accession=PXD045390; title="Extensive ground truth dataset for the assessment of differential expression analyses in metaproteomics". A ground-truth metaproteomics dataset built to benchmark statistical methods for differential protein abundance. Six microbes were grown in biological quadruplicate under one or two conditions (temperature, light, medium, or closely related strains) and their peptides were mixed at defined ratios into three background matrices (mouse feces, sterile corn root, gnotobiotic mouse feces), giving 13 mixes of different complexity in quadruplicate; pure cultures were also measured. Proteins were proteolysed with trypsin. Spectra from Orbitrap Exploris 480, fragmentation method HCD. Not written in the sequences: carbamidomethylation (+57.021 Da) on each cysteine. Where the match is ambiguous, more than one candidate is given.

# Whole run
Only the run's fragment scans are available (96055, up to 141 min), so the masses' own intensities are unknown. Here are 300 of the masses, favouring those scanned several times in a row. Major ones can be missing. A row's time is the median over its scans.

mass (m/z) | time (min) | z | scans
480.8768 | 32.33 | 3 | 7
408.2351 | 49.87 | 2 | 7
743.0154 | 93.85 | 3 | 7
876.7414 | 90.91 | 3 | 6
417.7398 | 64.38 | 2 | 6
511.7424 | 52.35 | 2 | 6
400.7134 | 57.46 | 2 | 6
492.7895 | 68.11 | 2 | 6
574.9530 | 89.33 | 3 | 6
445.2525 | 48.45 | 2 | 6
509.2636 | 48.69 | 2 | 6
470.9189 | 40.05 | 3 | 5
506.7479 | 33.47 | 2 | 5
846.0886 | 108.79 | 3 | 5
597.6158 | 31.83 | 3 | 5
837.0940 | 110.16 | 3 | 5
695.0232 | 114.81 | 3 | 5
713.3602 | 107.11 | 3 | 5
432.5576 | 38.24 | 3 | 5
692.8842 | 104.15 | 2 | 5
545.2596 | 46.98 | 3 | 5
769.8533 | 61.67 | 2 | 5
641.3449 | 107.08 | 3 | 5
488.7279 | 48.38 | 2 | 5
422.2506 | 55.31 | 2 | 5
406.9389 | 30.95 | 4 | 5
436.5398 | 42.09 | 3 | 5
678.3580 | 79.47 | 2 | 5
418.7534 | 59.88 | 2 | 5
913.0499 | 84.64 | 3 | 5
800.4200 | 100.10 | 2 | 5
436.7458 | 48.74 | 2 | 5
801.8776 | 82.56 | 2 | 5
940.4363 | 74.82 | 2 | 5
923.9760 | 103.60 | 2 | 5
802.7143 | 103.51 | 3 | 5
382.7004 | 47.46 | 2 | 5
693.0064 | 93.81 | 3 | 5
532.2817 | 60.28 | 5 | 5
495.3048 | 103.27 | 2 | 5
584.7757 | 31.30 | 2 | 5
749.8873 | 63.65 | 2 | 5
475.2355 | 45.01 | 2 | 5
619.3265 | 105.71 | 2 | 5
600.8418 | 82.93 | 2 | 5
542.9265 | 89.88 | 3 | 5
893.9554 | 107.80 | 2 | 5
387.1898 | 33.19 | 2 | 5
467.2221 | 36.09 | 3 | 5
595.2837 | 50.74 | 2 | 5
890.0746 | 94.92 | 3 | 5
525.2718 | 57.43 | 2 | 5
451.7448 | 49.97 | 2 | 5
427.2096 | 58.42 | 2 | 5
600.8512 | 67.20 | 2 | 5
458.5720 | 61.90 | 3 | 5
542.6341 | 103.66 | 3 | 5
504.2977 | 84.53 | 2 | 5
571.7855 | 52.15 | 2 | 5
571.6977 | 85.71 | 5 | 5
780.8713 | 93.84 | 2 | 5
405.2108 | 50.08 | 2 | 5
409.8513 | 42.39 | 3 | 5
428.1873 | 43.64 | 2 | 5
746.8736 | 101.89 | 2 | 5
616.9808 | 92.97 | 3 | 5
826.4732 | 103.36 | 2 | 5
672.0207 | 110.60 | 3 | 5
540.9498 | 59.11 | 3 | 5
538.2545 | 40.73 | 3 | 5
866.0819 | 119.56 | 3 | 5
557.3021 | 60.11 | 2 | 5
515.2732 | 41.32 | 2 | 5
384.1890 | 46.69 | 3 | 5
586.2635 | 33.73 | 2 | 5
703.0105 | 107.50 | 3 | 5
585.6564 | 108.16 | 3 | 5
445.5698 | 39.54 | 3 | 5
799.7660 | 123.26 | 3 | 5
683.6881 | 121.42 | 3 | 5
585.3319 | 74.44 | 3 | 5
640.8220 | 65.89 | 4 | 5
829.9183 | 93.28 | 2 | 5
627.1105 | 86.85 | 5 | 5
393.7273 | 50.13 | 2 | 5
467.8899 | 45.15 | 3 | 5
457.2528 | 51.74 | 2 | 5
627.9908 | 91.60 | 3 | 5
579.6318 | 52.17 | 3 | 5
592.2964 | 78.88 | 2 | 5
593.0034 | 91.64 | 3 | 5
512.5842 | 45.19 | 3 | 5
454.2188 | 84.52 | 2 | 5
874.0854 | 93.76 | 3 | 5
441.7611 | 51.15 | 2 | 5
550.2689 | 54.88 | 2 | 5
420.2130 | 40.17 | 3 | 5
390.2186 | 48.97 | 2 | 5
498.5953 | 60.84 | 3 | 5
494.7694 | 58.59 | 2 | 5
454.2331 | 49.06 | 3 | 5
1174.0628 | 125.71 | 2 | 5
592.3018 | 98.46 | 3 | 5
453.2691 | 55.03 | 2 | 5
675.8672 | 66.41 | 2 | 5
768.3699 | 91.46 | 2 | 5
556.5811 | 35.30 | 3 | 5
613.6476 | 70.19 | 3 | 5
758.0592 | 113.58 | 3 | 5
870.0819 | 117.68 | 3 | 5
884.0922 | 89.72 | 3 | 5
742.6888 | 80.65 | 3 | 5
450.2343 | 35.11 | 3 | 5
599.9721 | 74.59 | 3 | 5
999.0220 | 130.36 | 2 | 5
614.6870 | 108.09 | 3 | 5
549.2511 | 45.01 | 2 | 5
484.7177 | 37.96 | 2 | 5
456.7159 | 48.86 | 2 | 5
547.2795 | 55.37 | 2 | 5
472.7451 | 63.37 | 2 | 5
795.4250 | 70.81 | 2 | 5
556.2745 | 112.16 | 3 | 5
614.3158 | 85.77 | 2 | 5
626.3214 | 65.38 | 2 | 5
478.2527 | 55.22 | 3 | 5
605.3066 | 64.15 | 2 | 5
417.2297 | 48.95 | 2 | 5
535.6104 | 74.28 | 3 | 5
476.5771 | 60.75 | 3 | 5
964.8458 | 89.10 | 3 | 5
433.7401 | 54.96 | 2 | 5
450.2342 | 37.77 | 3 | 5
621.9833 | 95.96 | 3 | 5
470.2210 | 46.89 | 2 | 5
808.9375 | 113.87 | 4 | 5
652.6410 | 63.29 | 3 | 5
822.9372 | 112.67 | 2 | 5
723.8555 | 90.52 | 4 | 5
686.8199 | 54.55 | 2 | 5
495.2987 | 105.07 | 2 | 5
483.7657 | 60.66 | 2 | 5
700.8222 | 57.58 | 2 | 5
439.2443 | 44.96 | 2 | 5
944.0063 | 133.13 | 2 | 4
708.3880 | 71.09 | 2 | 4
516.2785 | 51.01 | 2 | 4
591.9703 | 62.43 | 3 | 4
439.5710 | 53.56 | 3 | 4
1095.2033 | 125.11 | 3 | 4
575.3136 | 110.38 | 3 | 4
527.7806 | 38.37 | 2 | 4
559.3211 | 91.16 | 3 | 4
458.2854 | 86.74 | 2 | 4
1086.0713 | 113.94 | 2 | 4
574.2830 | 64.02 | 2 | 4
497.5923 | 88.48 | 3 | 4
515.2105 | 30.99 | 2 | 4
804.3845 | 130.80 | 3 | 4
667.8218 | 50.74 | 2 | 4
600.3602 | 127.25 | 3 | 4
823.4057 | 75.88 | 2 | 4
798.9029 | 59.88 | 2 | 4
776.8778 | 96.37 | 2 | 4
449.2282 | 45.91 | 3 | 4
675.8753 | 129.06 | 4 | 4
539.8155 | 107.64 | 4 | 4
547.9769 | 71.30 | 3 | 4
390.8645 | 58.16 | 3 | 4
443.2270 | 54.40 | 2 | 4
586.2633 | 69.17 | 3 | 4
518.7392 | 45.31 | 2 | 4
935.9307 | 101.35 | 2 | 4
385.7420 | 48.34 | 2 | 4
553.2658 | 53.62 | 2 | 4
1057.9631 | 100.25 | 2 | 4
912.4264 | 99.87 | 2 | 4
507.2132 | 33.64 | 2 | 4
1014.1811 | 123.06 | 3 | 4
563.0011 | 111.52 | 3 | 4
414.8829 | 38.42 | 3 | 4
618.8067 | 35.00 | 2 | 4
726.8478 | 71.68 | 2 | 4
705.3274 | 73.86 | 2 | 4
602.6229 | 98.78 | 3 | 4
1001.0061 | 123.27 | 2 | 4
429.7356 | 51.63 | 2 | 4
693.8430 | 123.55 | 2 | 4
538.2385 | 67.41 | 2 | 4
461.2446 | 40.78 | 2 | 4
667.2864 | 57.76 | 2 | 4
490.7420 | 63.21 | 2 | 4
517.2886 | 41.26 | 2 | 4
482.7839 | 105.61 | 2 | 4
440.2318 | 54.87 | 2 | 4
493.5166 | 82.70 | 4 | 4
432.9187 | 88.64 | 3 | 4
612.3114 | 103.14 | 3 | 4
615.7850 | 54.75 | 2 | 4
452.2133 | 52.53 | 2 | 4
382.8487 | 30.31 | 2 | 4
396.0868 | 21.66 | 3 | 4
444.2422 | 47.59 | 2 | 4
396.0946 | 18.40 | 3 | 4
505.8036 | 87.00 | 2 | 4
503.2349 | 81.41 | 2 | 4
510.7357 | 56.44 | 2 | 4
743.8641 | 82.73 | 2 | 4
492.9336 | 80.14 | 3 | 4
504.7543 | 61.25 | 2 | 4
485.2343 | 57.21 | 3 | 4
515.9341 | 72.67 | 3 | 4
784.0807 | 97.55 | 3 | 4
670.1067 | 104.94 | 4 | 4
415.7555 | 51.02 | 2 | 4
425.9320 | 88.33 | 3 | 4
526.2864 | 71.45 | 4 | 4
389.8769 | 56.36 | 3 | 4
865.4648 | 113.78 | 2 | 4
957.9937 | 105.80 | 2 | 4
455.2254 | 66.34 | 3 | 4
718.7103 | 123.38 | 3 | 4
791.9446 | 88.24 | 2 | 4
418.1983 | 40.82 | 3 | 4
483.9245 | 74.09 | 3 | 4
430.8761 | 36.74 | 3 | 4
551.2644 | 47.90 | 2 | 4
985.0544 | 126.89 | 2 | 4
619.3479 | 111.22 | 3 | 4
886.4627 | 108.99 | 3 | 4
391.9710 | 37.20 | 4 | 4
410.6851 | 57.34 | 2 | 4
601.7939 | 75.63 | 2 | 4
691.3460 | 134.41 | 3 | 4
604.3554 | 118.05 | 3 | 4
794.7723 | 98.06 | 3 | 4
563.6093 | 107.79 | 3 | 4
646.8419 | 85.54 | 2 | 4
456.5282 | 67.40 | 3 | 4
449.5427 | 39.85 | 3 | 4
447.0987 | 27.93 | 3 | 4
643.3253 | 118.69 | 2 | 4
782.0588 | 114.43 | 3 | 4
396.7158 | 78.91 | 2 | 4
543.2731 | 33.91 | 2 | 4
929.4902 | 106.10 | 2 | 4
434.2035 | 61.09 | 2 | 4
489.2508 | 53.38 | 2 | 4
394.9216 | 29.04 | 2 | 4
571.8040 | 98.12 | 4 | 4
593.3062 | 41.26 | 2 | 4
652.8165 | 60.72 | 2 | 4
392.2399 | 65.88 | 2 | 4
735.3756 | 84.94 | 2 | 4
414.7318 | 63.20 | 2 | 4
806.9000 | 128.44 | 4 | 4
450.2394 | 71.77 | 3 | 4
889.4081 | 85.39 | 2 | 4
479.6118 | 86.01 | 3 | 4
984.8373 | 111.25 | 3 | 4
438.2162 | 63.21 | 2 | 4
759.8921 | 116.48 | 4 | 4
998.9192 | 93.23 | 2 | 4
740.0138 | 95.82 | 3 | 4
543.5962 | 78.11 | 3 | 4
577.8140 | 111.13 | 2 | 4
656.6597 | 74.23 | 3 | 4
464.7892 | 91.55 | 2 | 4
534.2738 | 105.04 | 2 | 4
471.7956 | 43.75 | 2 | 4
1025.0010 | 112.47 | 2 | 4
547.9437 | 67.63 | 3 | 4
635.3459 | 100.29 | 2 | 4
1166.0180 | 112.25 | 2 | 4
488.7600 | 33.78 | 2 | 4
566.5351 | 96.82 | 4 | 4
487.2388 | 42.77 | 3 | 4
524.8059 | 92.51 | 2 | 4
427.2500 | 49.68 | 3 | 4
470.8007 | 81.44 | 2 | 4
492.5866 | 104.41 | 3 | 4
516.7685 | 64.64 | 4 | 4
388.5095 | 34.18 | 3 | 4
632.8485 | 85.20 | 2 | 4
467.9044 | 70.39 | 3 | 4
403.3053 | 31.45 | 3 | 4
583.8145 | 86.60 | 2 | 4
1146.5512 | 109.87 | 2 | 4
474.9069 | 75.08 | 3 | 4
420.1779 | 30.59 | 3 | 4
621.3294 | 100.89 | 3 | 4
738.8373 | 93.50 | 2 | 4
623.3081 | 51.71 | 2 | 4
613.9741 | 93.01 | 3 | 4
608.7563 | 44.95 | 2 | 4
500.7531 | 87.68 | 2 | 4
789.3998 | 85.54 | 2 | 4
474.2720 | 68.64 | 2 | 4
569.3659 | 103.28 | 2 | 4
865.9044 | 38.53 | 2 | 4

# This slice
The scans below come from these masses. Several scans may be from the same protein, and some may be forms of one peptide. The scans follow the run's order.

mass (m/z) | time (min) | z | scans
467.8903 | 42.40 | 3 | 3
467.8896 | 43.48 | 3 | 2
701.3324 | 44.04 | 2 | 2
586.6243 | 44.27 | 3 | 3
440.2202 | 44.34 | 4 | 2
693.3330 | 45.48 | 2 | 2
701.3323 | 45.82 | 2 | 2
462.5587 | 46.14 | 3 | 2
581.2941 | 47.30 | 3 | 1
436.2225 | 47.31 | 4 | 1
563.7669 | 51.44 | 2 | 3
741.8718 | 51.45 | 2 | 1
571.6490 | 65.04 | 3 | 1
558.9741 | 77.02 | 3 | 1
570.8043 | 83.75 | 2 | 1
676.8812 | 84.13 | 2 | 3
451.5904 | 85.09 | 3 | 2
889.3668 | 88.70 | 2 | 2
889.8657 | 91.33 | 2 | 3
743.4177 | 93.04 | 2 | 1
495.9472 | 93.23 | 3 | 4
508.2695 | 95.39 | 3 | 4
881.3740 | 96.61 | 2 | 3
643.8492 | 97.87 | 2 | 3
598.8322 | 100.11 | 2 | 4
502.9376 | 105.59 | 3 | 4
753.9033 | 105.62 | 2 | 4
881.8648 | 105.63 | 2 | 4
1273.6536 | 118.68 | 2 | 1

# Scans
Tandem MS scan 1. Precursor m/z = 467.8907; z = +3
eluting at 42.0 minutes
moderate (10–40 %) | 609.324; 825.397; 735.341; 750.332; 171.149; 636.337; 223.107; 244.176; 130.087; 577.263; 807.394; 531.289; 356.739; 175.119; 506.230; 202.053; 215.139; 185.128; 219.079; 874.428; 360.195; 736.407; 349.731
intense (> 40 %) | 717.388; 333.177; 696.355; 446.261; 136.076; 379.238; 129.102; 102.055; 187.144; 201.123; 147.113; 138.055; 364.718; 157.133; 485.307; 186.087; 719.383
Interpreted peaks: 147.11 is y_1 +K, 333.18 is y_3 +GE, 446.26 is y_4 +L, 609.32 is y_5 +Y, 696.36 is y_6 +S, 825.40 is y_7 +E, 506.23 is b_4, 577.26 is b_5 +A, 129.10 is y_1-H2O, 130.09 is y_1-NH3, 807.39 is y_7-H2O, 102.06 is Imm-E, 136.08 is Imm-Y
Suggested sequence: M(ox)KETAESYLGEK, 0.99

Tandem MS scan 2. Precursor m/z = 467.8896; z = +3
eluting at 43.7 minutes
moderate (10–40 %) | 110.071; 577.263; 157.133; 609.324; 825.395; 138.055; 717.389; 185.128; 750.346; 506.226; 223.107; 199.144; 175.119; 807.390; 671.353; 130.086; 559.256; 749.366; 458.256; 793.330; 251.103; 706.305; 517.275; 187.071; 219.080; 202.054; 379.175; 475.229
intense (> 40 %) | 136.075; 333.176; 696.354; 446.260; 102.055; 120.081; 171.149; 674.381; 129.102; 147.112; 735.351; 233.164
Same precursor as scan 1, but 2 min later. Recurring here: that scan's b_4, b_5, y_1, y_3, y_4, y_5, y_6 and y_7.
Interpreted peaks: 147.11 is y_1 +K, 333.18 is y_3 +GE, 446.26 is y_4 +L, 609.32 is y_5 +Y, 696.35 is y_6 +S, 825.40 is y_7 +E, 506.23 is b_4, 577.26 is b_5 +A, 706.31 is b_6 +E, 793.33 is b_7 +S, 129.10 is y_1-H2O, 130.09 is y_1-NH3, 807.39 is y_7-H2O, 559.26 is b_5-H2O, 187.07 is int(GE), 223.11 is int(SY-CO), 251.10 is int(SY), 102.06 is Imm-E, 136.08 is Imm-Y
Suggested sequence: M(ox)KETAESYLGEK, 0.99

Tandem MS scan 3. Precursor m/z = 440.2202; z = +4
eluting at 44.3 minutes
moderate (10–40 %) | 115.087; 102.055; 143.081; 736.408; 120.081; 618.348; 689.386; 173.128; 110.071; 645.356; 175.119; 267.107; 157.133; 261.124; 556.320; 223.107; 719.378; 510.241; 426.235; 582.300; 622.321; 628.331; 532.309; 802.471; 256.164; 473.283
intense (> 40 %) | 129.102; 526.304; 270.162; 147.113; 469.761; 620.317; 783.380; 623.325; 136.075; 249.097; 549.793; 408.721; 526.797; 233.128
Compared with scan 1, this peptide measures about 356.20 Da heavier. Shared peaks include that scan's y_1. Shifted by that mass: that scan's y_3 to 689.39 (y_6 here), y_4 to 802.47 (y_7 here).
Interpreted peaks: 147.11 is y_1 +K, 689.39 is y_6, 802.47 is y_7 +L, 129.10 is y_1-H2O, 582.30 is y_10-H2O^2+, 102.06 is Imm-E, 136.08 is Imm-Y
Suggested sequence: M(ox)KETAESYLGEKVEK, 0.60

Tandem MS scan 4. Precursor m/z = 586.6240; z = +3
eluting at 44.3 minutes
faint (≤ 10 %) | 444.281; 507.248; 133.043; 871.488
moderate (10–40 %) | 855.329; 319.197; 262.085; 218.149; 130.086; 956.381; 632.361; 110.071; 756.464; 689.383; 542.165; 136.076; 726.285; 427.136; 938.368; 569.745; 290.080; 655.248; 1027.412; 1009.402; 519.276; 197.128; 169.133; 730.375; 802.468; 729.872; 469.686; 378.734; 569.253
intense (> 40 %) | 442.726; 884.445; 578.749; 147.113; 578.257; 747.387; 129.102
Compared with scan 1, the neutral mass is about 356.20 Da heavier. The peaks in common include that scan's y_1. Moved by the same mass: scan 1's y_3 to 689.38 (y_6 here), y_4 to 802.47 (y_7 here).
Interpreted peaks: 147.11 is y_1 +K, 632.36 is y_5, 689.38 is y_6 +G, 802.47 is y_7 +L, 129.10 is y_1-H2O, 130.09 is y_1-NH3, 136.08 is Imm-Y
Suggested sequence: M(ox)KETAESYLGEKVEK, 0.90

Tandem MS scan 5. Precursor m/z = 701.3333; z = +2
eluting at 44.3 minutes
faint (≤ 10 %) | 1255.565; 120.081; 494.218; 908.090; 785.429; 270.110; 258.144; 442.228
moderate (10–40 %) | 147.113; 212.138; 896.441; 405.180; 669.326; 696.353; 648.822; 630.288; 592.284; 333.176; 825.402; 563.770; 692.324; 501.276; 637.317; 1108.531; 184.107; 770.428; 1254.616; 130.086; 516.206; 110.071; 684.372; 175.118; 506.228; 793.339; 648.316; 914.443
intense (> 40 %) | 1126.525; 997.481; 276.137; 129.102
The same neutral mass as scan 1, in a different charge state, but 2 min later. The peaks in common include scan 1's b_4, y_1, y_3, y_6 and y_7.
Interpreted peaks: 147.11 is y_1 +K, 333.18 is y_3 +GE, 696.35 is y_6 +SYL, 825.40 is y_7 +E, 896.44 is y_8 +A, 997.48 is y_9 +T, 563.77 is y_10^2+ +E, 1254.62 is y_11 +K, 276.14 is b_2 +M(ox)K, 405.18 is b_3 +E, 506.23 is b_4 +T, 793.34 is b_7 +AES, 1126.53 is b_10 +YLG, 1255.57 is b_11 +E, 129.10 is y_1-H2O, 130.09 is y_1-NH3, 258.14 is y_2-H2O, 1108.53 is y_10-H2O, 212.14 is b_2-CH4SO, 442.23 is b_4-CH4SO, 692.32 is prec-H2O^2+
Suggested sequence: M(ox)KETAESYLGEK, 0.99

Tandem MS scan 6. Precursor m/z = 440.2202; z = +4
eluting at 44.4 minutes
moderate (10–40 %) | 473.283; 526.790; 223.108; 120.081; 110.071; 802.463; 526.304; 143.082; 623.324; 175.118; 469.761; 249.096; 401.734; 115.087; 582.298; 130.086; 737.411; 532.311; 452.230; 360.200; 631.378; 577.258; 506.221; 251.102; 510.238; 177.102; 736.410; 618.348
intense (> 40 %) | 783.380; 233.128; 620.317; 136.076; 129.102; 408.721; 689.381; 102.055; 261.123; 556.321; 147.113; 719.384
Same neutral mass as scan 4, at another charge and at about the same time. The peaks in common include that scan's y_1, y_6 and y_7.
Interpreted peaks: 147.11 is y_1 +K, 689.38 is y_6, 802.46 is y_7 +L, 401.73 is y_7^2+, 526.79 is y_9^2+ +SY, 506.22 is b_4, 577.26 is b_5 +A, 129.10 is y_1-H2O, 130.09 is y_1-NH3, 582.30 is y_10-H2O^2+, 102.06 is Imm-E, 136.08 is Imm-Y
Suggested sequence: M(ox)KETAESYLGEKVEK, 0.90

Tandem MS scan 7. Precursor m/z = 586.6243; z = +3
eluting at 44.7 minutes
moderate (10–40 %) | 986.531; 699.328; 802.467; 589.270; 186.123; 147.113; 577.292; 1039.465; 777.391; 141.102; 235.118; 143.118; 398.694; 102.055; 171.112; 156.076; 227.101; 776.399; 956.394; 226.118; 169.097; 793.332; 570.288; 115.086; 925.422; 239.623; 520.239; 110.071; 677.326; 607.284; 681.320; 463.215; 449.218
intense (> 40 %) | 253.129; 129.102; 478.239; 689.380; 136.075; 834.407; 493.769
Same neutral mass as scan 6, in a different charge state and at about the same time. Shared peaks include that scan's y_1, y_6 and y_7.
Interpreted peaks: 147.11 is y_1 +K, 689.38 is y_6, 802.47 is y_7 +L, 793.33 is b_7, 956.39 is b_8 +Y, 129.10 is y_1-H2O, 102.06 is Imm-E, 136.08 is Imm-Y
Suggested sequence: M(ox)KETAESYLGEKVEK, 0.90

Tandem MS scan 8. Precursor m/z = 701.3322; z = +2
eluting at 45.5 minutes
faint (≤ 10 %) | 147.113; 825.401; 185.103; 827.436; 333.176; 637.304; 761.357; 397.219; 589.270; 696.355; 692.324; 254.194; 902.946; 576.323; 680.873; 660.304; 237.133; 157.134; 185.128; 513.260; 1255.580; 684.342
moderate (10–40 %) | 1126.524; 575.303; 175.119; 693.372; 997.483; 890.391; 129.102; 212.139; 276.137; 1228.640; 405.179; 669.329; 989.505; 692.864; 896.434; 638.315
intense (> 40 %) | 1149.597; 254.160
The same neutral mass as scan 1, at another charge, but 4 min later. Recurring here: that scan's y_1, y_3, y_6 and y_7.
Interpreted peaks: 147.11 is y_1 +K, 333.18 is y_3 +GE, 696.36 is y_6 +SYL, 825.40 is y_7 +E, 896.43 is y_8 +A, 997.48 is y_9 +T, 276.14 is b_2 +M(ox)K, 405.18 is b_3 +E, 129.10 is y_1-H2O, 212.14 is b_2-CH4SO, 669.33 is prec-CH4SO^2+, 692.32 is prec-H2O^2+
Suggested sequence: M(ox)KETAESYLGEK, 0.99
Further peaks fit a co-eluting peptide: ALDNVETANGDQR (2+), giving 175.12 is y_1, 185.13 is b_2, 589.27 is y_5, 660.30 is y_6, 761.36 is y_7, 890.39 is y_8

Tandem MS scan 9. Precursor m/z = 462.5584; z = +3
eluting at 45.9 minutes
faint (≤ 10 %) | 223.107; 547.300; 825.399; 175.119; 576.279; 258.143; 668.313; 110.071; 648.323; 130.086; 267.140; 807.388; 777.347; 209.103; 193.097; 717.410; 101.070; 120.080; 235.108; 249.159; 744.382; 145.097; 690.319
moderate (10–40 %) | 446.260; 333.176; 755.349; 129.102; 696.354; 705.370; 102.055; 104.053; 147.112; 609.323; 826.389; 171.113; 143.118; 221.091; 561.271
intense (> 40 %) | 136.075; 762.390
Against scan 2, the neutral mass is about 15.99 Da lighter. Recurring here: that scan's y_1, y_3, y_4, y_5, y_6 and y_7. Shifted by that mass: scan 2's b_5 to 561.27, b_7 to 777.35.
Interpreted peaks: 147.11 is y_1 +K, 333.18 is y_3 +GE, 446.26 is y_4 +L, 609.32 is y_5 +Y, 696.35 is y_6 +S, 825.40 is y_7 +E, 561.27 is b_5, 777.35 is b_7 +ES, 129.10 is y_1-H2O, 130.09 is y_1-NH3, 258.14 is y_2-H2O, 807.39 is y_7-H2O, 143.12 is int(LG-CO), 171.11 is int(LG), 102.06 is Imm-E, 104.05 is Imm-M, 136.08 is Imm-Y
Suggested sequence: MKETAESYLGEK, 0.99

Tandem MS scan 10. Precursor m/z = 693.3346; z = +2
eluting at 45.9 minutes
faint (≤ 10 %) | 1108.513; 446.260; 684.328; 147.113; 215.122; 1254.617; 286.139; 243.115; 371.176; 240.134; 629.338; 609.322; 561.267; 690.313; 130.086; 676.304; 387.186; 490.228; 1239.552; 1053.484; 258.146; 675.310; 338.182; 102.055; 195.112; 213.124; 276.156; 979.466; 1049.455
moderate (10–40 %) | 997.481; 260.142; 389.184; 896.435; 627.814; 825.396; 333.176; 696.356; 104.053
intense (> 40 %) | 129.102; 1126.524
The same neutral mass as scan 9, at another charge and at about the same time. Recurring here: that scan's b_5, y_1, y_3, y_4, y_5, y_6 and y_7.
Interpreted peaks: 147.11 is y_1 +K, 276.16 is y_2 +E, 333.18 is y_3 +G, 446.26 is y_4 +L, 609.32 is y_5 +Y, 696.36 is y_6 +S, 825.40 is y_7 +E, 896.44 is y_8 +A, 997.48 is y_9 +T, 1126.52 is y_10 +E, 1254.62 is y_11 +K, 627.81 is y_11^2+, 260.14 is b_2 +MK, 389.18 is b_3 +E, 490.23 is b_4 +T, 561.27 is b_5 +A, 690.31 is b_6 +E, 1053.48 is b_9 +SYL, 1239.55 is b_11 +GE, 129.10 is y_1-H2O, 130.09 is y_1-NH3, 258.15 is y_2-H2O, 979.47 is y_9-H2O, 1108.51 is y_10-H2O, 243.12 is b_2-NH3, 371.18 is b_3-H2O, 684.33 is prec-H2O^2+, 102.06 is Imm-E, 104.05 is Imm-M
Suggested sequence: MKETAESYLGEK, 0.99

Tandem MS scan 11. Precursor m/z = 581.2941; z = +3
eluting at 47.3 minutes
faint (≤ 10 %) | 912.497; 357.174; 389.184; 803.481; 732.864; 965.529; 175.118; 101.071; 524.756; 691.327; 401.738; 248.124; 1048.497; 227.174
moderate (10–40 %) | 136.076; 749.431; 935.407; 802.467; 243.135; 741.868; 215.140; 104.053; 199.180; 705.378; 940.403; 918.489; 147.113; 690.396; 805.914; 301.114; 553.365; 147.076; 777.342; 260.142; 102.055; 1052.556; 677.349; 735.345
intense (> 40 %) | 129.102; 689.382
Compared with scan 4, the neutral mass is about 15.99 Da lighter. Recurring here: that scan's y_1, y_6 and y_7.
Interpreted peaks: 147.11 is y_1 +K, 689.38 is y_6, 802.47 is y_7 +L, 401.74 is y_7^2+, 965.53 is y_8 +Y, 1052.56 is y_9 +S, 677.35 is y_12^2+ +TAE, 741.87 is y_13^2+ +E, 805.91 is y_14^2+ +K, 260.14 is b_2 +MK, 389.18 is b_3 +E, 777.34 is b_7, 940.40 is b_8 +Y, 129.10 is y_1-H2O, 732.86 is y_13-H2O^2+, 102.06 is Imm-E, 104.05 is Imm-M, 136.08 is Imm-Y
Suggested sequence: MKETAESYLGEKVEK, 0.99

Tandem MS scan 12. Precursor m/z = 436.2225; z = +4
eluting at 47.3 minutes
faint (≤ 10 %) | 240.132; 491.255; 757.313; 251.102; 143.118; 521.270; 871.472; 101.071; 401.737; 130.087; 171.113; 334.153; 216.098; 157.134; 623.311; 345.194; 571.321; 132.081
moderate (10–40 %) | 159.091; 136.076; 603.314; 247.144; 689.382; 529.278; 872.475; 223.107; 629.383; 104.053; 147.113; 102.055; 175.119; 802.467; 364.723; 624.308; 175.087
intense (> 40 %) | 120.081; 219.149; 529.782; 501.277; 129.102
The same neutral mass as scan 11, in a different charge state and at about the same time. Recurring here: scan 11's y_1, y_6, y_7 and y_7^2+.
Interpreted peaks: 147.11 is y_1 +K, 689.38 is y_6, 345.19 is y_6^2+, 802.47 is y_7 +L, 401.74 is y_7^2+, 129.10 is y_1-H2O, 130.09 is y_1-NH3, 102.06 is Imm-E, 104.05 is Imm-M, 136.08 is Imm-Y
Suggested sequence: MKETAESYLGEKVEK, 0.60

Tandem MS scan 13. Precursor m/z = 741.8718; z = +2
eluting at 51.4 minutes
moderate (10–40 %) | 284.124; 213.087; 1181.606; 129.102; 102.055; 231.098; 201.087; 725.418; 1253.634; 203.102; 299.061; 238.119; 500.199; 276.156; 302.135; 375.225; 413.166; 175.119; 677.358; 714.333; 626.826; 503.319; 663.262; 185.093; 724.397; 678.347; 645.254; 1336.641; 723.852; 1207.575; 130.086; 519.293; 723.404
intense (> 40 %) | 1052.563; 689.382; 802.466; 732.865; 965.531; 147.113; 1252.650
Compared with scan 11, this peptide measures about 259.13 Da lighter. Recurring here: scan 11's y_1, y_6, y_7, y_8 and y_9.
Interpreted peaks: 147.11 is y_1 +K, 276.16 is y_2 +E, 375.23 is y_3 +V, 503.32 is y_4 +K, 689.38 is y_6 +GE, 802.47 is y_7 +L, 965.53 is y_8 +Y, 1052.56 is y_9 +S, 1181.61 is y_10 +E, 1252.65 is y_11 +A, 626.83 is y_11^2+, 231.10 is b_2 +ET, 302.14 is b_3 +A, 1207.58 is b_11, 1336.64 is b_12 +E, 129.10 is y_1-H2O, 130.09 is y_1-NH3, 213.09 is b_2-H2O, 284.12 is b_3-H2O, 413.17 is b_4-H2O, 500.20 is b_5-H2O, 663.26 is b_6-H2O, 102.06 is a_1, 203.10 is a_2, 732.87 is prec-H2O^2+, 201.09 is int(AE)
Suggested sequence: ETAESYLGEKVEK, 0.99

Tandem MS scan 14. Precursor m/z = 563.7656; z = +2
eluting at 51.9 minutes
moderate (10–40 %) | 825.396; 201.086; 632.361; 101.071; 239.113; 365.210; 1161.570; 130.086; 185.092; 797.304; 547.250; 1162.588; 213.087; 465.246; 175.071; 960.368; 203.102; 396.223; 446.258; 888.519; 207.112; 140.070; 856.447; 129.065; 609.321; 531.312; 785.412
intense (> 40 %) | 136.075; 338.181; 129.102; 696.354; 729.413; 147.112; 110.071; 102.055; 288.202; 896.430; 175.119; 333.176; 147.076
Compared with scan 9, the neutral mass is about 259.14 Da lighter. Recurring here: that scan's y_1, y_3, y_4, y_5, y_6 and y_7.
Interpreted peaks: 147.11 is y_1 +K, 333.18 is y_3 +GE, 446.26 is y_4 +L, 609.32 is y_5 +Y, 696.35 is y_6 +S, 825.40 is y_7 +E, 896.43 is y_8 +A, 129.10 is y_1-H2O, 130.09 is y_1-NH3, 213.09 is b_2-H2O, 102.06 is a_1, 203.10 is a_2, 136.08 is Imm-Y
Suggested sequence: ETAESYLGEK, 0.99
Further peaks fit a co-eluting peptide: SSDTHPDGYPTVEGVK (3+), giving 175.07 is b_2, 531.31 is y_5, 632.36 is y_6, 729.41 is y_7, 797.30 is b_8, 960.37 is b_9, 1161.57 is y_11

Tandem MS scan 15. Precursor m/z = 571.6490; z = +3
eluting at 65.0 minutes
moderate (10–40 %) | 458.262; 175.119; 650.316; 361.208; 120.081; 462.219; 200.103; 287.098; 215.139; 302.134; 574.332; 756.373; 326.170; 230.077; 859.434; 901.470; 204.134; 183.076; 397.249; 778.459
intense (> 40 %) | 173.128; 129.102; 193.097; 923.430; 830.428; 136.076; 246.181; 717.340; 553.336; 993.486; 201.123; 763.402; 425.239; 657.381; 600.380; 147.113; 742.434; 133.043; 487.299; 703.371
Interpreted peaks: 175.12 is y_1 +R, 487.30 is y_4 +ALQ, 600.38 is y_5 +L, 657.38 is y_11^2+, 742.43 is y_13^2+ +GI, 230.08 is b_2 +DN, 287.10 is b_3 +G
Suggested sequence: DNGIDLKNDKLALQR, 0.90

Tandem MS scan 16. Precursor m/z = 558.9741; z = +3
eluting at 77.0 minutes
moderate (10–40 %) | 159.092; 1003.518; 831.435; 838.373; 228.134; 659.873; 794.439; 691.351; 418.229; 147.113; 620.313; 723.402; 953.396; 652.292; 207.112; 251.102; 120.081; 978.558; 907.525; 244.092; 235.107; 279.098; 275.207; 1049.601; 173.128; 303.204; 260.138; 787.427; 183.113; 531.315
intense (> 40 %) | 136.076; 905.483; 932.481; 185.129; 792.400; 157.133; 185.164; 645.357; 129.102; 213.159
Interpreted peaks: 147.11 is y_1 +K, 275.21 is y_2 +K, 723.40 is y_6, 794.44 is y_7 +A, 907.53 is y_8 +L, 978.56 is y_9 +A, 1049.60 is y_10 +A, 659.87 is y_13^2+ +PTA, 228.13 is b_2 +IN, 129.10 is y_1-H2O, 136.08 is Imm-Y
Suggested sequence: INEPTAAALAYGLDKK, 0.90 or INEPTAAAIAYGLDKK, 0.05
I/L variants: identical fragment masses.

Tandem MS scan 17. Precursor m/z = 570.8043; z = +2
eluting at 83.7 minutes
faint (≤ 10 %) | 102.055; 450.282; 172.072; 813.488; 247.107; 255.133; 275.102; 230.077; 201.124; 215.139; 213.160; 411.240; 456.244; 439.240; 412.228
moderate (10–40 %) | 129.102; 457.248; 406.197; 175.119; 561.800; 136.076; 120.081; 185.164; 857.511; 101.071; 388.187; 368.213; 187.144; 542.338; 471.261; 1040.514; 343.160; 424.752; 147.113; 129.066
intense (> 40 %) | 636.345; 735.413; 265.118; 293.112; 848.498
Interpreted peaks: 175.12 is y_1 +R, 450.28 is y_3 +FK, 636.35 is y_5 +GE, 735.41 is y_6 +V, 368.21 is y_6^2+, 848.50 is y_7 +L, 424.75 is y_7^2+, 293.11 is b_2 +EY, 406.20 is b_3 +L, 275.10 is b_2-H2O, 388.19 is b_3-H2O, 102.06 is a_1, 265.12 is a_2, 561.80 is prec-H2O^2+, 185.16 is int(LV-CO), 213.16 is int(LV), 120.08 is Imm-F, 136.08 is Imm-Y
Suggested sequence: EYLVGEFKR, 0.99

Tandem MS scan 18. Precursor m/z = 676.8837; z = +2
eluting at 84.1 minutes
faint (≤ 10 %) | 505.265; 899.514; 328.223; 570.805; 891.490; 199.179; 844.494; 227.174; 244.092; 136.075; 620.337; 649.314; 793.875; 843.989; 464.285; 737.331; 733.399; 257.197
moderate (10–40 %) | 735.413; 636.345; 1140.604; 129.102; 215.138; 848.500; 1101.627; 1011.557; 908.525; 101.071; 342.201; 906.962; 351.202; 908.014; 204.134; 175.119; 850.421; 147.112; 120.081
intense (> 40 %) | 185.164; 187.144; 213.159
Compared with scan 17, the neutral mass is about 212.16 Da heavier. Recurring here: that scan's y_1, y_5, y_6 and y_7. Shifted by that mass: that scan's b_2 to 505.27 (b_4 here).
Interpreted peaks: 175.12 is y_1 +R, 636.35 is y_5, 735.41 is y_6 +V, 848.50 is y_7 +L, 1011.56 is y_8 +Y, 1140.60 is y_9 +E, 570.81 is y_9^2+, 620.34 is y_10^2+ +V, 213.16 is b_2 +LV, 342.20 is b_3 +E, 505.27 is b_4 +Y, 185.16 is a_2, 120.08 is Imm-F, 136.08 is Imm-Y
Suggested sequence: LVEYLVGEFKR, 0.99
Further peaks fit a co-eluting peptide: VIQDTIKKPLANEILFGK (3+), giving 147.11 is y_1, 204.13 is y_2, 351.20 is y_3, 464.29 is y_4, 891.49 is y_8, 1101.63 is y_10

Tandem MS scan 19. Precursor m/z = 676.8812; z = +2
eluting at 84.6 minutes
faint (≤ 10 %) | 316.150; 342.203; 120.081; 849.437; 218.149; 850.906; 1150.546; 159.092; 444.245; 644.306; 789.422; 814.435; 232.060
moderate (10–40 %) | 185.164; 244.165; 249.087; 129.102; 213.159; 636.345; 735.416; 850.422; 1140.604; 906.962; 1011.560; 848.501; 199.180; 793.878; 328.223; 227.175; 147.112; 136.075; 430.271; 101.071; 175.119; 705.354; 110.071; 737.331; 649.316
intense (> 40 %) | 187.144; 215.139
Same precursor as scan 18 and at about the same time. Shared peaks include that scan's b_2, b_3, y_1, y_5, y_6, y_7, y_8 and y_9.
Interpreted peaks: 175.12 is y_1 +R, 636.35 is y_5, 735.42 is y_6 +V, 848.50 is y_7 +L, 1011.56 is y_8 +Y, 1140.60 is y_9 +E, 213.16 is b_2 +LV, 342.20 is b_3 +E, 185.16 is a_2, 120.08 is Imm-F, 136.08 is Imm-Y
Suggested sequence: LVEYLVGEFKR, 0.99

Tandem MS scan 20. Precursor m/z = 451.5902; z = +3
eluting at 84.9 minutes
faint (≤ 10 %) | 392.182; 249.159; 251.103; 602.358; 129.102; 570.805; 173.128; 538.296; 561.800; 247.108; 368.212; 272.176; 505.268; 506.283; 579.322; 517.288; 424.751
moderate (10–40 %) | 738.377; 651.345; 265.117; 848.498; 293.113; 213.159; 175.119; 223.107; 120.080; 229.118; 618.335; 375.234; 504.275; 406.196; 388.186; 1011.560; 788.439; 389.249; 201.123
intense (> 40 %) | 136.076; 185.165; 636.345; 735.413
The same neutral mass as scan 19, at another charge and at about the same time. The peaks in common include that scan's b_2, y_1, y_5, y_6, y_7 and y_8.
Interpreted peaks: 175.12 is y_1 +R, 579.32 is y_4 +EFK, 636.35 is y_5 +G, 735.41 is y_6 +V, 368.21 is y_6^2+, 848.50 is y_7 +L, 424.75 is y_7^2+, 1011.56 is y_8 +Y, 506.28 is y_8^2+, 570.81 is y_9^2+ +E, 213.16 is b_2 +LV, 505.27 is b_4 +EY, 618.34 is y_5-H2O, 561.80 is y_9-H2O^2+, 185.17 is a_2, 201.12 is int(VE-CO), 229.12 is int(VE), 265.12 is int(EY-CO), 293.11 is int(EY), 388.19 is int(EYL-H2O), 392.18 is int(VEY), 406.20 is int(EYL), 120.08 is Imm-F, 136.08 is Imm-Y
Suggested sequence: LVEYLVGEFKR, 0.99

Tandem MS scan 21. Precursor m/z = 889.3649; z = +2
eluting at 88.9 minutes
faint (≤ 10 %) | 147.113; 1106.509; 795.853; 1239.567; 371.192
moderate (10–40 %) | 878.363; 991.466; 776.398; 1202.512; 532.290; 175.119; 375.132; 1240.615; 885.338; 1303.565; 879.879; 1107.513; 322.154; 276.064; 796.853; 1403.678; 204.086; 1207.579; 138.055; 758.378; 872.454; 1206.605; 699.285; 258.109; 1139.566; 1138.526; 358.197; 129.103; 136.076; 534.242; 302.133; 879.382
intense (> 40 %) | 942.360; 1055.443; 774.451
Interpreted peaks: 175.12 is y_1 +R, 322.15 is y_2 +M(ox), 885.34 is y_7, 942.36 is y_8 +G, 1055.44 is y_9 +L, 1202.51 is y_10 +F, 1303.57 is y_11 +T, 878.36 is y_8-CH4SO, 1239.57 is y_11-CH4SO
Suggested sequence: STNGDTFLGGEDFDM(ox)R, 0.90

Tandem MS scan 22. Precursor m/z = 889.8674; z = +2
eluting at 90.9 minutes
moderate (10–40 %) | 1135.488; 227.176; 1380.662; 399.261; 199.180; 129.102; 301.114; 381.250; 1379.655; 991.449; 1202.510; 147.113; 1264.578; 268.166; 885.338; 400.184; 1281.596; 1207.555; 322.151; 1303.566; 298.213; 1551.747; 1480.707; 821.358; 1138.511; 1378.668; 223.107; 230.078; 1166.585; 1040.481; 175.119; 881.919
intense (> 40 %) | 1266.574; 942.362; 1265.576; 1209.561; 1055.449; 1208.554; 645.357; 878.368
Relative to scan 21, the neutral mass is about 1.00 Da heavier. Shared peaks include that scan's y_1, y_2, y_7, y_8, y_9, y_10 and y_11.
Interpreted peaks: 175.12 is y_1 +R, 322.15 is y_2 +M(ox), 885.34 is y_7, 942.36 is y_8 +G, 1055.45 is y_9 +L, 1202.51 is y_10 +F, 1303.57 is y_11 +T, 878.37 is y_8-CH4SO, 991.45 is y_9-CH4SO, 1138.51 is y_10-CH4SO
Suggested sequence: STN(deam)GDTFLGGEDFDM(ox)R, 0.70 or STNGDTFLGGEDFDM(ox)R via the M+1 peak, 0.15
Deamidation and a 13C precursor both add about 1 Da.

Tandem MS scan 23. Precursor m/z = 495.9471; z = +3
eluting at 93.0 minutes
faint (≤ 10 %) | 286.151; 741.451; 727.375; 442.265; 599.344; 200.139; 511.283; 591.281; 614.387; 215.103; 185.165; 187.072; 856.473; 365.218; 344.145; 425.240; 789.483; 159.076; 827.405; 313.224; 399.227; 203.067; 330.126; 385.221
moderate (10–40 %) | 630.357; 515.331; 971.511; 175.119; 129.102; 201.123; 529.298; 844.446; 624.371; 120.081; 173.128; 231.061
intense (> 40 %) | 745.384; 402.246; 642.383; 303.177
Interpreted peaks: 175.12 is y_1 +R, 303.18 is y_2 +Q, 402.25 is y_3 +V, 515.33 is y_4 +L, 630.36 is y_5 +D, 745.38 is y_6 +D, 844.45 is y_7 +V, 200.14 is b_2 +AK, 313.22 is b_3 +L, 442.27 is b_4 +E, 529.30 is b_5 +S, 642.38 is b_6 +L, 741.45 is b_7 +V, 856.47 is b_8 +D, 971.51 is b_9 +D, 286.15 is y_2-NH3, 385.22 is y_3-NH3, 727.38 is y_6-H2O, 425.24 is b_4-NH3, 511.28 is b_5-H2O, 624.37 is b_6-H2O, 614.39 is a_6, 173.13 is int(SL-CO), 201.12 is int(SL), 203.07 is int(DD-CO), 215.10 is int(VD), 231.06 is int(DD), 344.15 is int(DDL)
Suggested sequence: AKLESLVDDLVQR, 0.95

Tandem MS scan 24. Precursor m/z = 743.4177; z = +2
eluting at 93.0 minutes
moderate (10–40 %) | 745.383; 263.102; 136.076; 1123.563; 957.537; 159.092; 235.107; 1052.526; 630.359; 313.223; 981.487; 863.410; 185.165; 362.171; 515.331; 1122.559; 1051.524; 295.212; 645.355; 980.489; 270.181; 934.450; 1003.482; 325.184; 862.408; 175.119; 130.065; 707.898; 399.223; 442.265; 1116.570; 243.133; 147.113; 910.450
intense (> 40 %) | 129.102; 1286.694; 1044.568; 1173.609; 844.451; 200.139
The same neutral mass as scan 23, in a different charge state and at about the same time. Recurring here: scan 23's b_2, b_3, b_4, y_1, y_4, y_5, y_6 and y_7.
Interpreted peaks: 175.12 is y_1 +R, 515.33 is y_4 +LVQ, 630.36 is y_5 +D, 745.38 is y_6 +D, 844.45 is y_7 +V, 957.54 is y_8 +L, 1044.57 is y_9 +S, 1173.61 is y_10 +E, 1286.69 is y_11 +L, 707.90 is y_12^2+ +K, 200.14 is b_2 +AK, 313.22 is b_3 +L, 442.27 is b_4 +E, 295.21 is b_3-H2O, 243.13 is int(LE)
Suggested sequence: AKLESLVDDLVQR, 0.99

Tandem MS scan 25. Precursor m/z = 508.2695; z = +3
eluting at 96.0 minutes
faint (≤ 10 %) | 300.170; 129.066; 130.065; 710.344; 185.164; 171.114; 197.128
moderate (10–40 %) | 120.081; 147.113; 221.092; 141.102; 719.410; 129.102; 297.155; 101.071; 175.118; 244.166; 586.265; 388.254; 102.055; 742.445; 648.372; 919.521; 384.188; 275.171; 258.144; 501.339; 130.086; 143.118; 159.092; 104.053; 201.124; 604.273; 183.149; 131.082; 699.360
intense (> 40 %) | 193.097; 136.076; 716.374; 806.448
Interpreted peaks: 147.11 is y_1 +K, 275.17 is y_2 +Q, 388.25 is y_3 +L, 501.34 is y_4 +I, 648.37 is y_5 +M(ox), 719.41 is y_6 +A, 806.45 is y_7 +S, 919.52 is y_8 +I, 221.09 is b_2 +GY, 604.27 is b_6, 129.10 is y_1-H2O, 130.09 is y_1-NH3, 258.14 is y_2-NH3, 742.45 is y_7-CH4SO, 586.27 is b_6-H2O, 193.10 is a_2, 201.12 is int(IS), 297.16 is int(PAQ), 384.19 is int(SPAQ), 101.07 is Imm-Q, 104.05 is Imm-M, 136.08 is Imm-Y
Suggested sequence: GYSPAQISAM(ox)ILQK, 0.99

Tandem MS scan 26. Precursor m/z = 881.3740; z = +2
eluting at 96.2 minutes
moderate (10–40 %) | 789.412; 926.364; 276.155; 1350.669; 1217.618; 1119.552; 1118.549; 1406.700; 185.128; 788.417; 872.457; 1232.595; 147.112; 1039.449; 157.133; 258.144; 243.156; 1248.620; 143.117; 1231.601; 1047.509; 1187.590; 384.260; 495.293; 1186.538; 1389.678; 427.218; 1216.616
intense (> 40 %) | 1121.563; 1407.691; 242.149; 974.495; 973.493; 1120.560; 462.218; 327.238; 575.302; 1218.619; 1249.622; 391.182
Against scan 21, this peptide measures about 15.98 Da lighter. Shifted by that mass: scan 21's y_8 to 926.36, y_9 to 1039.45, y_10 to 1186.54.
Interpreted peaks: 926.36 is y_8, 1039.45 is y_9 +L, 1186.54 is y_10 +F
Suggested sequence: STNGDTFLGGEDFDMR, 0.60
Further peaks fit a co-eluting peptide: LAGLGTQFGQNVLADEK (2+), giving 147.11 is y_1, 185.13 is b_2, 242.15 is b_3, 276.16 is y_2, 391.18 is y_3, 462.22 is y_4, 575.30 is y_5, 788.42 is y_7, 973.49 is y_9, 1120.56 is y_10, 1248.62 is y_11, 1406.70 is y_13

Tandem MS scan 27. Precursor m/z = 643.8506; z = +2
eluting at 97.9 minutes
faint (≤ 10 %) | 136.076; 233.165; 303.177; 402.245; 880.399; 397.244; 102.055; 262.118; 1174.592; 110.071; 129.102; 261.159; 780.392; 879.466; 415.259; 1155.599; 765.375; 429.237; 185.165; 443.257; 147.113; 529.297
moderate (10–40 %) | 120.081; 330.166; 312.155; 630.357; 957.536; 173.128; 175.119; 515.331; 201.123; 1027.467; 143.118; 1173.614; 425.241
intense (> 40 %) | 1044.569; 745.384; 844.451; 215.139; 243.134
Compared with scan 23, this peptide measures about 199.13 Da lighter. Recurring here: scan 23's y_1, y_2, y_3, y_4, y_5, y_6 and y_7. Shifted by that mass: that scan's b_4 to 243.13 (b_2 here), b_5 to 330.17 (b_3 here).
Interpreted peaks: 175.12 is y_1 +R, 303.18 is y_2 +Q, 402.25 is y_3 +V, 515.33 is y_4 +L, 630.36 is y_5 +D, 745.38 is y_6 +D, 844.45 is y_7 +V, 957.54 is y_8 +L, 1044.57 is y_9 +S, 1173.61 is y_10 +E, 243.13 is b_2 +LE, 330.17 is b_3 +S, 1155.60 is y_10-H2O, 312.16 is b_3-H2O, 425.24 is b_4-H2O, 215.14 is a_2, 173.13 is int(SL-CO), 201.12 is int(SL), 429.24 is int(ESLV), 102.06 is Imm-E
Suggested sequence: LESLVDDLVQR, 0.99

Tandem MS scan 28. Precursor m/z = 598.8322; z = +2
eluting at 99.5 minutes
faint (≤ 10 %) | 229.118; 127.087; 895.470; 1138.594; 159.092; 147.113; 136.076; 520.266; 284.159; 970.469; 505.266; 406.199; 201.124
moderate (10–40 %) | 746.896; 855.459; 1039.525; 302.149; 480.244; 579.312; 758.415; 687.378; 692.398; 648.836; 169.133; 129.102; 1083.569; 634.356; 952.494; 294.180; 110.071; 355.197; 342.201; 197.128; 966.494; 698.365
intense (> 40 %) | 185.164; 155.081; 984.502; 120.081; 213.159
Relative to scan 19, this peptide measures about 156.10 Da lighter. Shared peaks include scan 19's b_2 and b_3. Shifted by that mass: that scan's y_5 to 480.24 (y_4 here), y_6 to 579.31 (y_5 here), y_7 to 692.40 (y_6 here), y_8 to 855.46 (y_7 here), y_9 to 984.50 (y_8 here).
Interpreted peaks: 147.11 is y_1 +K, 294.18 is y_2 +F, 480.24 is y_4 +GE, 579.31 is y_5 +V, 692.40 is y_6 +L, 855.46 is y_7 +Y, 984.50 is y_8 +E, 1083.57 is y_9 +V, 213.16 is b_2 +LV, 342.20 is b_3 +E, 505.27 is b_4 +Y, 129.10 is y_1-H2O, 406.20 is y_3-NH3, 966.49 is y_8-H2O, 185.16 is a_2, 201.12 is int(VE-CO), 229.12 is int(VE), 120.08 is Imm-F, 136.08 is Imm-Y
Suggested sequence: LVEYLVGEFK, 0.99

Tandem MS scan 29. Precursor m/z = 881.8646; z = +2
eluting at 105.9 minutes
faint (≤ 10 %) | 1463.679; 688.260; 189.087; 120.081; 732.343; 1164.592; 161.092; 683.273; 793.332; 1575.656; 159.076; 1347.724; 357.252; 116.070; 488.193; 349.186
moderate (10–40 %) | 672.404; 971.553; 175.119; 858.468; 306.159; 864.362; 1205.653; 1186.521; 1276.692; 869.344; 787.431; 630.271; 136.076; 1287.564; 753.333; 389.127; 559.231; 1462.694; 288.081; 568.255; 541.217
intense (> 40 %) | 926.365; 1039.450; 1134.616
Interpreted peaks: 175.12 is y_1 +R, 306.16 is y_2 +M, 568.26 is y_4 +FD, 869.34 is y_7 +GED, 926.37 is y_8 +G, 1039.45 is y_9 +L, 1186.52 is y_10 +F, 1287.56 is y_11 +T, 189.09 is b_2 +ST, 161.09 is a_2, 288.08 is int(N(deam)GD), 389.13 is int(TN(deam)GD), 120.08 is Imm-F
Suggested sequence: STN(deam)GDTFLGGEDFDMR, 0.98

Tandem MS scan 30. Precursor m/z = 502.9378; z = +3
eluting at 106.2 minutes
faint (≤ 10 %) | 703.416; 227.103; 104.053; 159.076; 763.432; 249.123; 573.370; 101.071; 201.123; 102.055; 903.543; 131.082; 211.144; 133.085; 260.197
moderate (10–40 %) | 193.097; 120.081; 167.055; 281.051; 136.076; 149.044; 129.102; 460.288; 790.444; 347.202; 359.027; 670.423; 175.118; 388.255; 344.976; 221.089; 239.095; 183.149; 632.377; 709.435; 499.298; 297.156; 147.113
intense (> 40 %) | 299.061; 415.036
Relative to scan 25, this peptide measures about 16.00 Da lighter. Recurring here: that scan's b_2, y_1 and y_3. Shifted by that mass: that scan's y_5 to 632.38, y_6 to 703.42, y_7 to 790.44, y_8 to 903.54.
Interpreted peaks: 147.11 is y_1 +K, 388.26 is y_3 +LQ, 632.38 is y_5 +MI, 703.42 is y_6 +A, 790.44 is y_7 +S, 903.54 is y_8 +I, 221.09 is b_2 +GY, 129.10 is y_1-H2O, 193.10 is a_2, 297.16 is int(PAQ), 101.07 is Imm-Q, 104.05 is Imm-M, 136.08 is Imm-Y
Suggested sequence: GYSPAQISAMILQK, 0.98

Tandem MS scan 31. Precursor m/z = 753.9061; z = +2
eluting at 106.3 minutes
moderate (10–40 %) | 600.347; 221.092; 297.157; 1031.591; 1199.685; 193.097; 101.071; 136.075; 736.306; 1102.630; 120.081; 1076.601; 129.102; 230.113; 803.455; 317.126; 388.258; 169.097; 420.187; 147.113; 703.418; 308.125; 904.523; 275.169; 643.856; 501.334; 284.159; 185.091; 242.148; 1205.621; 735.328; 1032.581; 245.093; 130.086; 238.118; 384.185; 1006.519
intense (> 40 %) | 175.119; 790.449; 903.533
The same neutral mass as scan 30, in a different charge state and at about the same time. Shared peaks include that scan's b_2, y_1, y_3, y_6, y_7 and y_8.
Interpreted peaks: 147.11 is y_1 +K, 275.17 is y_2 +Q, 388.26 is y_3 +L, 501.33 is y_4 +I, 703.42 is y_6 +AM, 790.45 is y_7 +S, 903.53 is y_8 +I, 1031.59 is y_9 +Q, 1102.63 is y_10 +A, 1199.69 is y_11 +P, 600.35 is y_11^2+, 643.86 is y_12^2+ +S, 221.09 is b_2 +GY, 308.13 is b_3 +S, 129.10 is y_1-H2O, 130.09 is y_1-NH3, 193.10 is a_2, 169.10 is int(PA), 185.09 is int(SP), 242.15 is int(QI), 297.16 is int(PAQ), 384.19 is int(SPAQ), 101.07 is Imm-Q, 136.08 is Imm-Y
Suggested sequence: GYSPAQISAMILQK, 0.99

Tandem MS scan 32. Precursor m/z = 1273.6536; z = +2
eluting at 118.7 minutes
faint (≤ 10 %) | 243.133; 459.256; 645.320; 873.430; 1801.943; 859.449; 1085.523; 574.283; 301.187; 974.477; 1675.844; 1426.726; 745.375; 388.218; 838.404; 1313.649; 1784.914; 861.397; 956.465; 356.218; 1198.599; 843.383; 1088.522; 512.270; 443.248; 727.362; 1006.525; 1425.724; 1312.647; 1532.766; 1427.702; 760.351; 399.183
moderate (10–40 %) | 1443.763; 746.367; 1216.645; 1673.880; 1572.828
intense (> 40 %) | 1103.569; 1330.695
Interpreted peaks: 301.19 is y_3 +GPK, 388.22 is y_4 +S, 459.26 is y_5 +A, 574.28 is y_6 +D, 645.32 is y_7 +A, 746.37 is y_8 +T, 859.45 is y_9 +I, 1006.53 is y_10 +F, 1103.57 is y_11 +P, 1216.65 is y_12 +L, 1330.70 is y_13 +N, 1572.83 is y_15 +EI, 1673.88 is y_16 +T, 1801.94 is y_17 +Q, 243.13 is b_2 +IE, 356.22 is b_3 +L, 443.25 is b_4 +S, 745.38 is b_7 +SSQ, 873.43 is b_8 +Q, 974.48 is b_9 +T, 1784.91 is y_17-NH3, 512.27 is b_5-H2O, 727.36 is b_7-H2O, 956.47 is b_9-H2O, 1198.60 is b_11-H2O, 1312.65 is b_12-H2O, 1425.72 is b_13-H2O
Suggested sequence: IELSSSQQTEINLPFITADASGPK, 0.99

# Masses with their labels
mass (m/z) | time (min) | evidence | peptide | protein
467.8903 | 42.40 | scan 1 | M(ox)KETAESYLGEK | dnaK
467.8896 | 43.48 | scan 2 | M(ox)KETAESYLGEK | dnaK
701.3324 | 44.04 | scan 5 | M(ox)KETAESYLGEK | dnaK
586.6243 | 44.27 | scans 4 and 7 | M(ox)KETAESYLGEKVEK | dnaK
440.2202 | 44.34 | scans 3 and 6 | M(ox)KETAESYLGEKVEK | dnaK
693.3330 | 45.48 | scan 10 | MKETAESYLGEK | dnaK
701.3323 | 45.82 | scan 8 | M(ox)KETAESYLGEK | dnaK
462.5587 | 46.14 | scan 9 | MKETAESYLGEK | dnaK
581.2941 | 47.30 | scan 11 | MKETAESYLGEKVEK | dnaK
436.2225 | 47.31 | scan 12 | MKETAESYLGEKVEK (uncertain) | dnaK, if the peptide is right
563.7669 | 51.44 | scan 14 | ETAESYLGEK | dnaK
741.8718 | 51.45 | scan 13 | ETAESYLGEKVEK | dnaK
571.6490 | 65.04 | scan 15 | DNGIDLKNDKLALQR | dnaK
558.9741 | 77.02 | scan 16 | INEPTAAALAYGLDKK | dnaK
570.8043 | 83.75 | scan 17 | EYLVGEFKR | dnaK
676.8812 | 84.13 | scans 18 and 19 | LVEYLVGEFKR | dnaK
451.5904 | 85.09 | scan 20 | LVEYLVGEFKR | dnaK
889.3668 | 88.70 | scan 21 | STNGDTFLGGEDFDM(ox)R | dnaK
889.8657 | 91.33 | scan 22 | STN(deam)GDTFLGGEDFDM(ox)R (uncertain) | dnaK
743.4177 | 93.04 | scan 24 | AKLESLVDDLVQR | dnaK
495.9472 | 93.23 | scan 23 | AKLESLVDDLVQR | dnaK
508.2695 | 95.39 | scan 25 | GYSPAQISAM(ox)ILQK | dnaK
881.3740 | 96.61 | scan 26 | STNGDTFLGGEDFDMR (uncertain) | dnaK, if the peptide is right
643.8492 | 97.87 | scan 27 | LESLVDDLVQR | dnaK
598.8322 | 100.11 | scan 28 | LVEYLVGEFK | dnaK
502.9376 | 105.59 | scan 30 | GYSPAQISAMILQK | dnaK
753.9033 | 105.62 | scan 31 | GYSPAQISAMILQK | dnaK
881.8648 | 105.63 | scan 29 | STN(deam)GDTFLGGEDFDMR | dnaK
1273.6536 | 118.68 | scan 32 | IELSSSQQTEINLPFITADASGPK | dnaK

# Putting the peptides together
- Scans 1, 2, 4, 5, 6, 7, 8, 9, 10, 11, 13, 14, 15, 16, 17, 18, 19, 20, 21, 22, 23, 24, 25, 27, 28, 29, 30, 31 and 32: 14 peptides of Chaperone protein DnaK (dnaK, Q1MN11, Rhizobium johnstonii). These scans cover residues 109-137, 169-184, 215-256, 266-289 and 298-310 of its 638 residues. Scans 3, 12 and 26 may belong here too.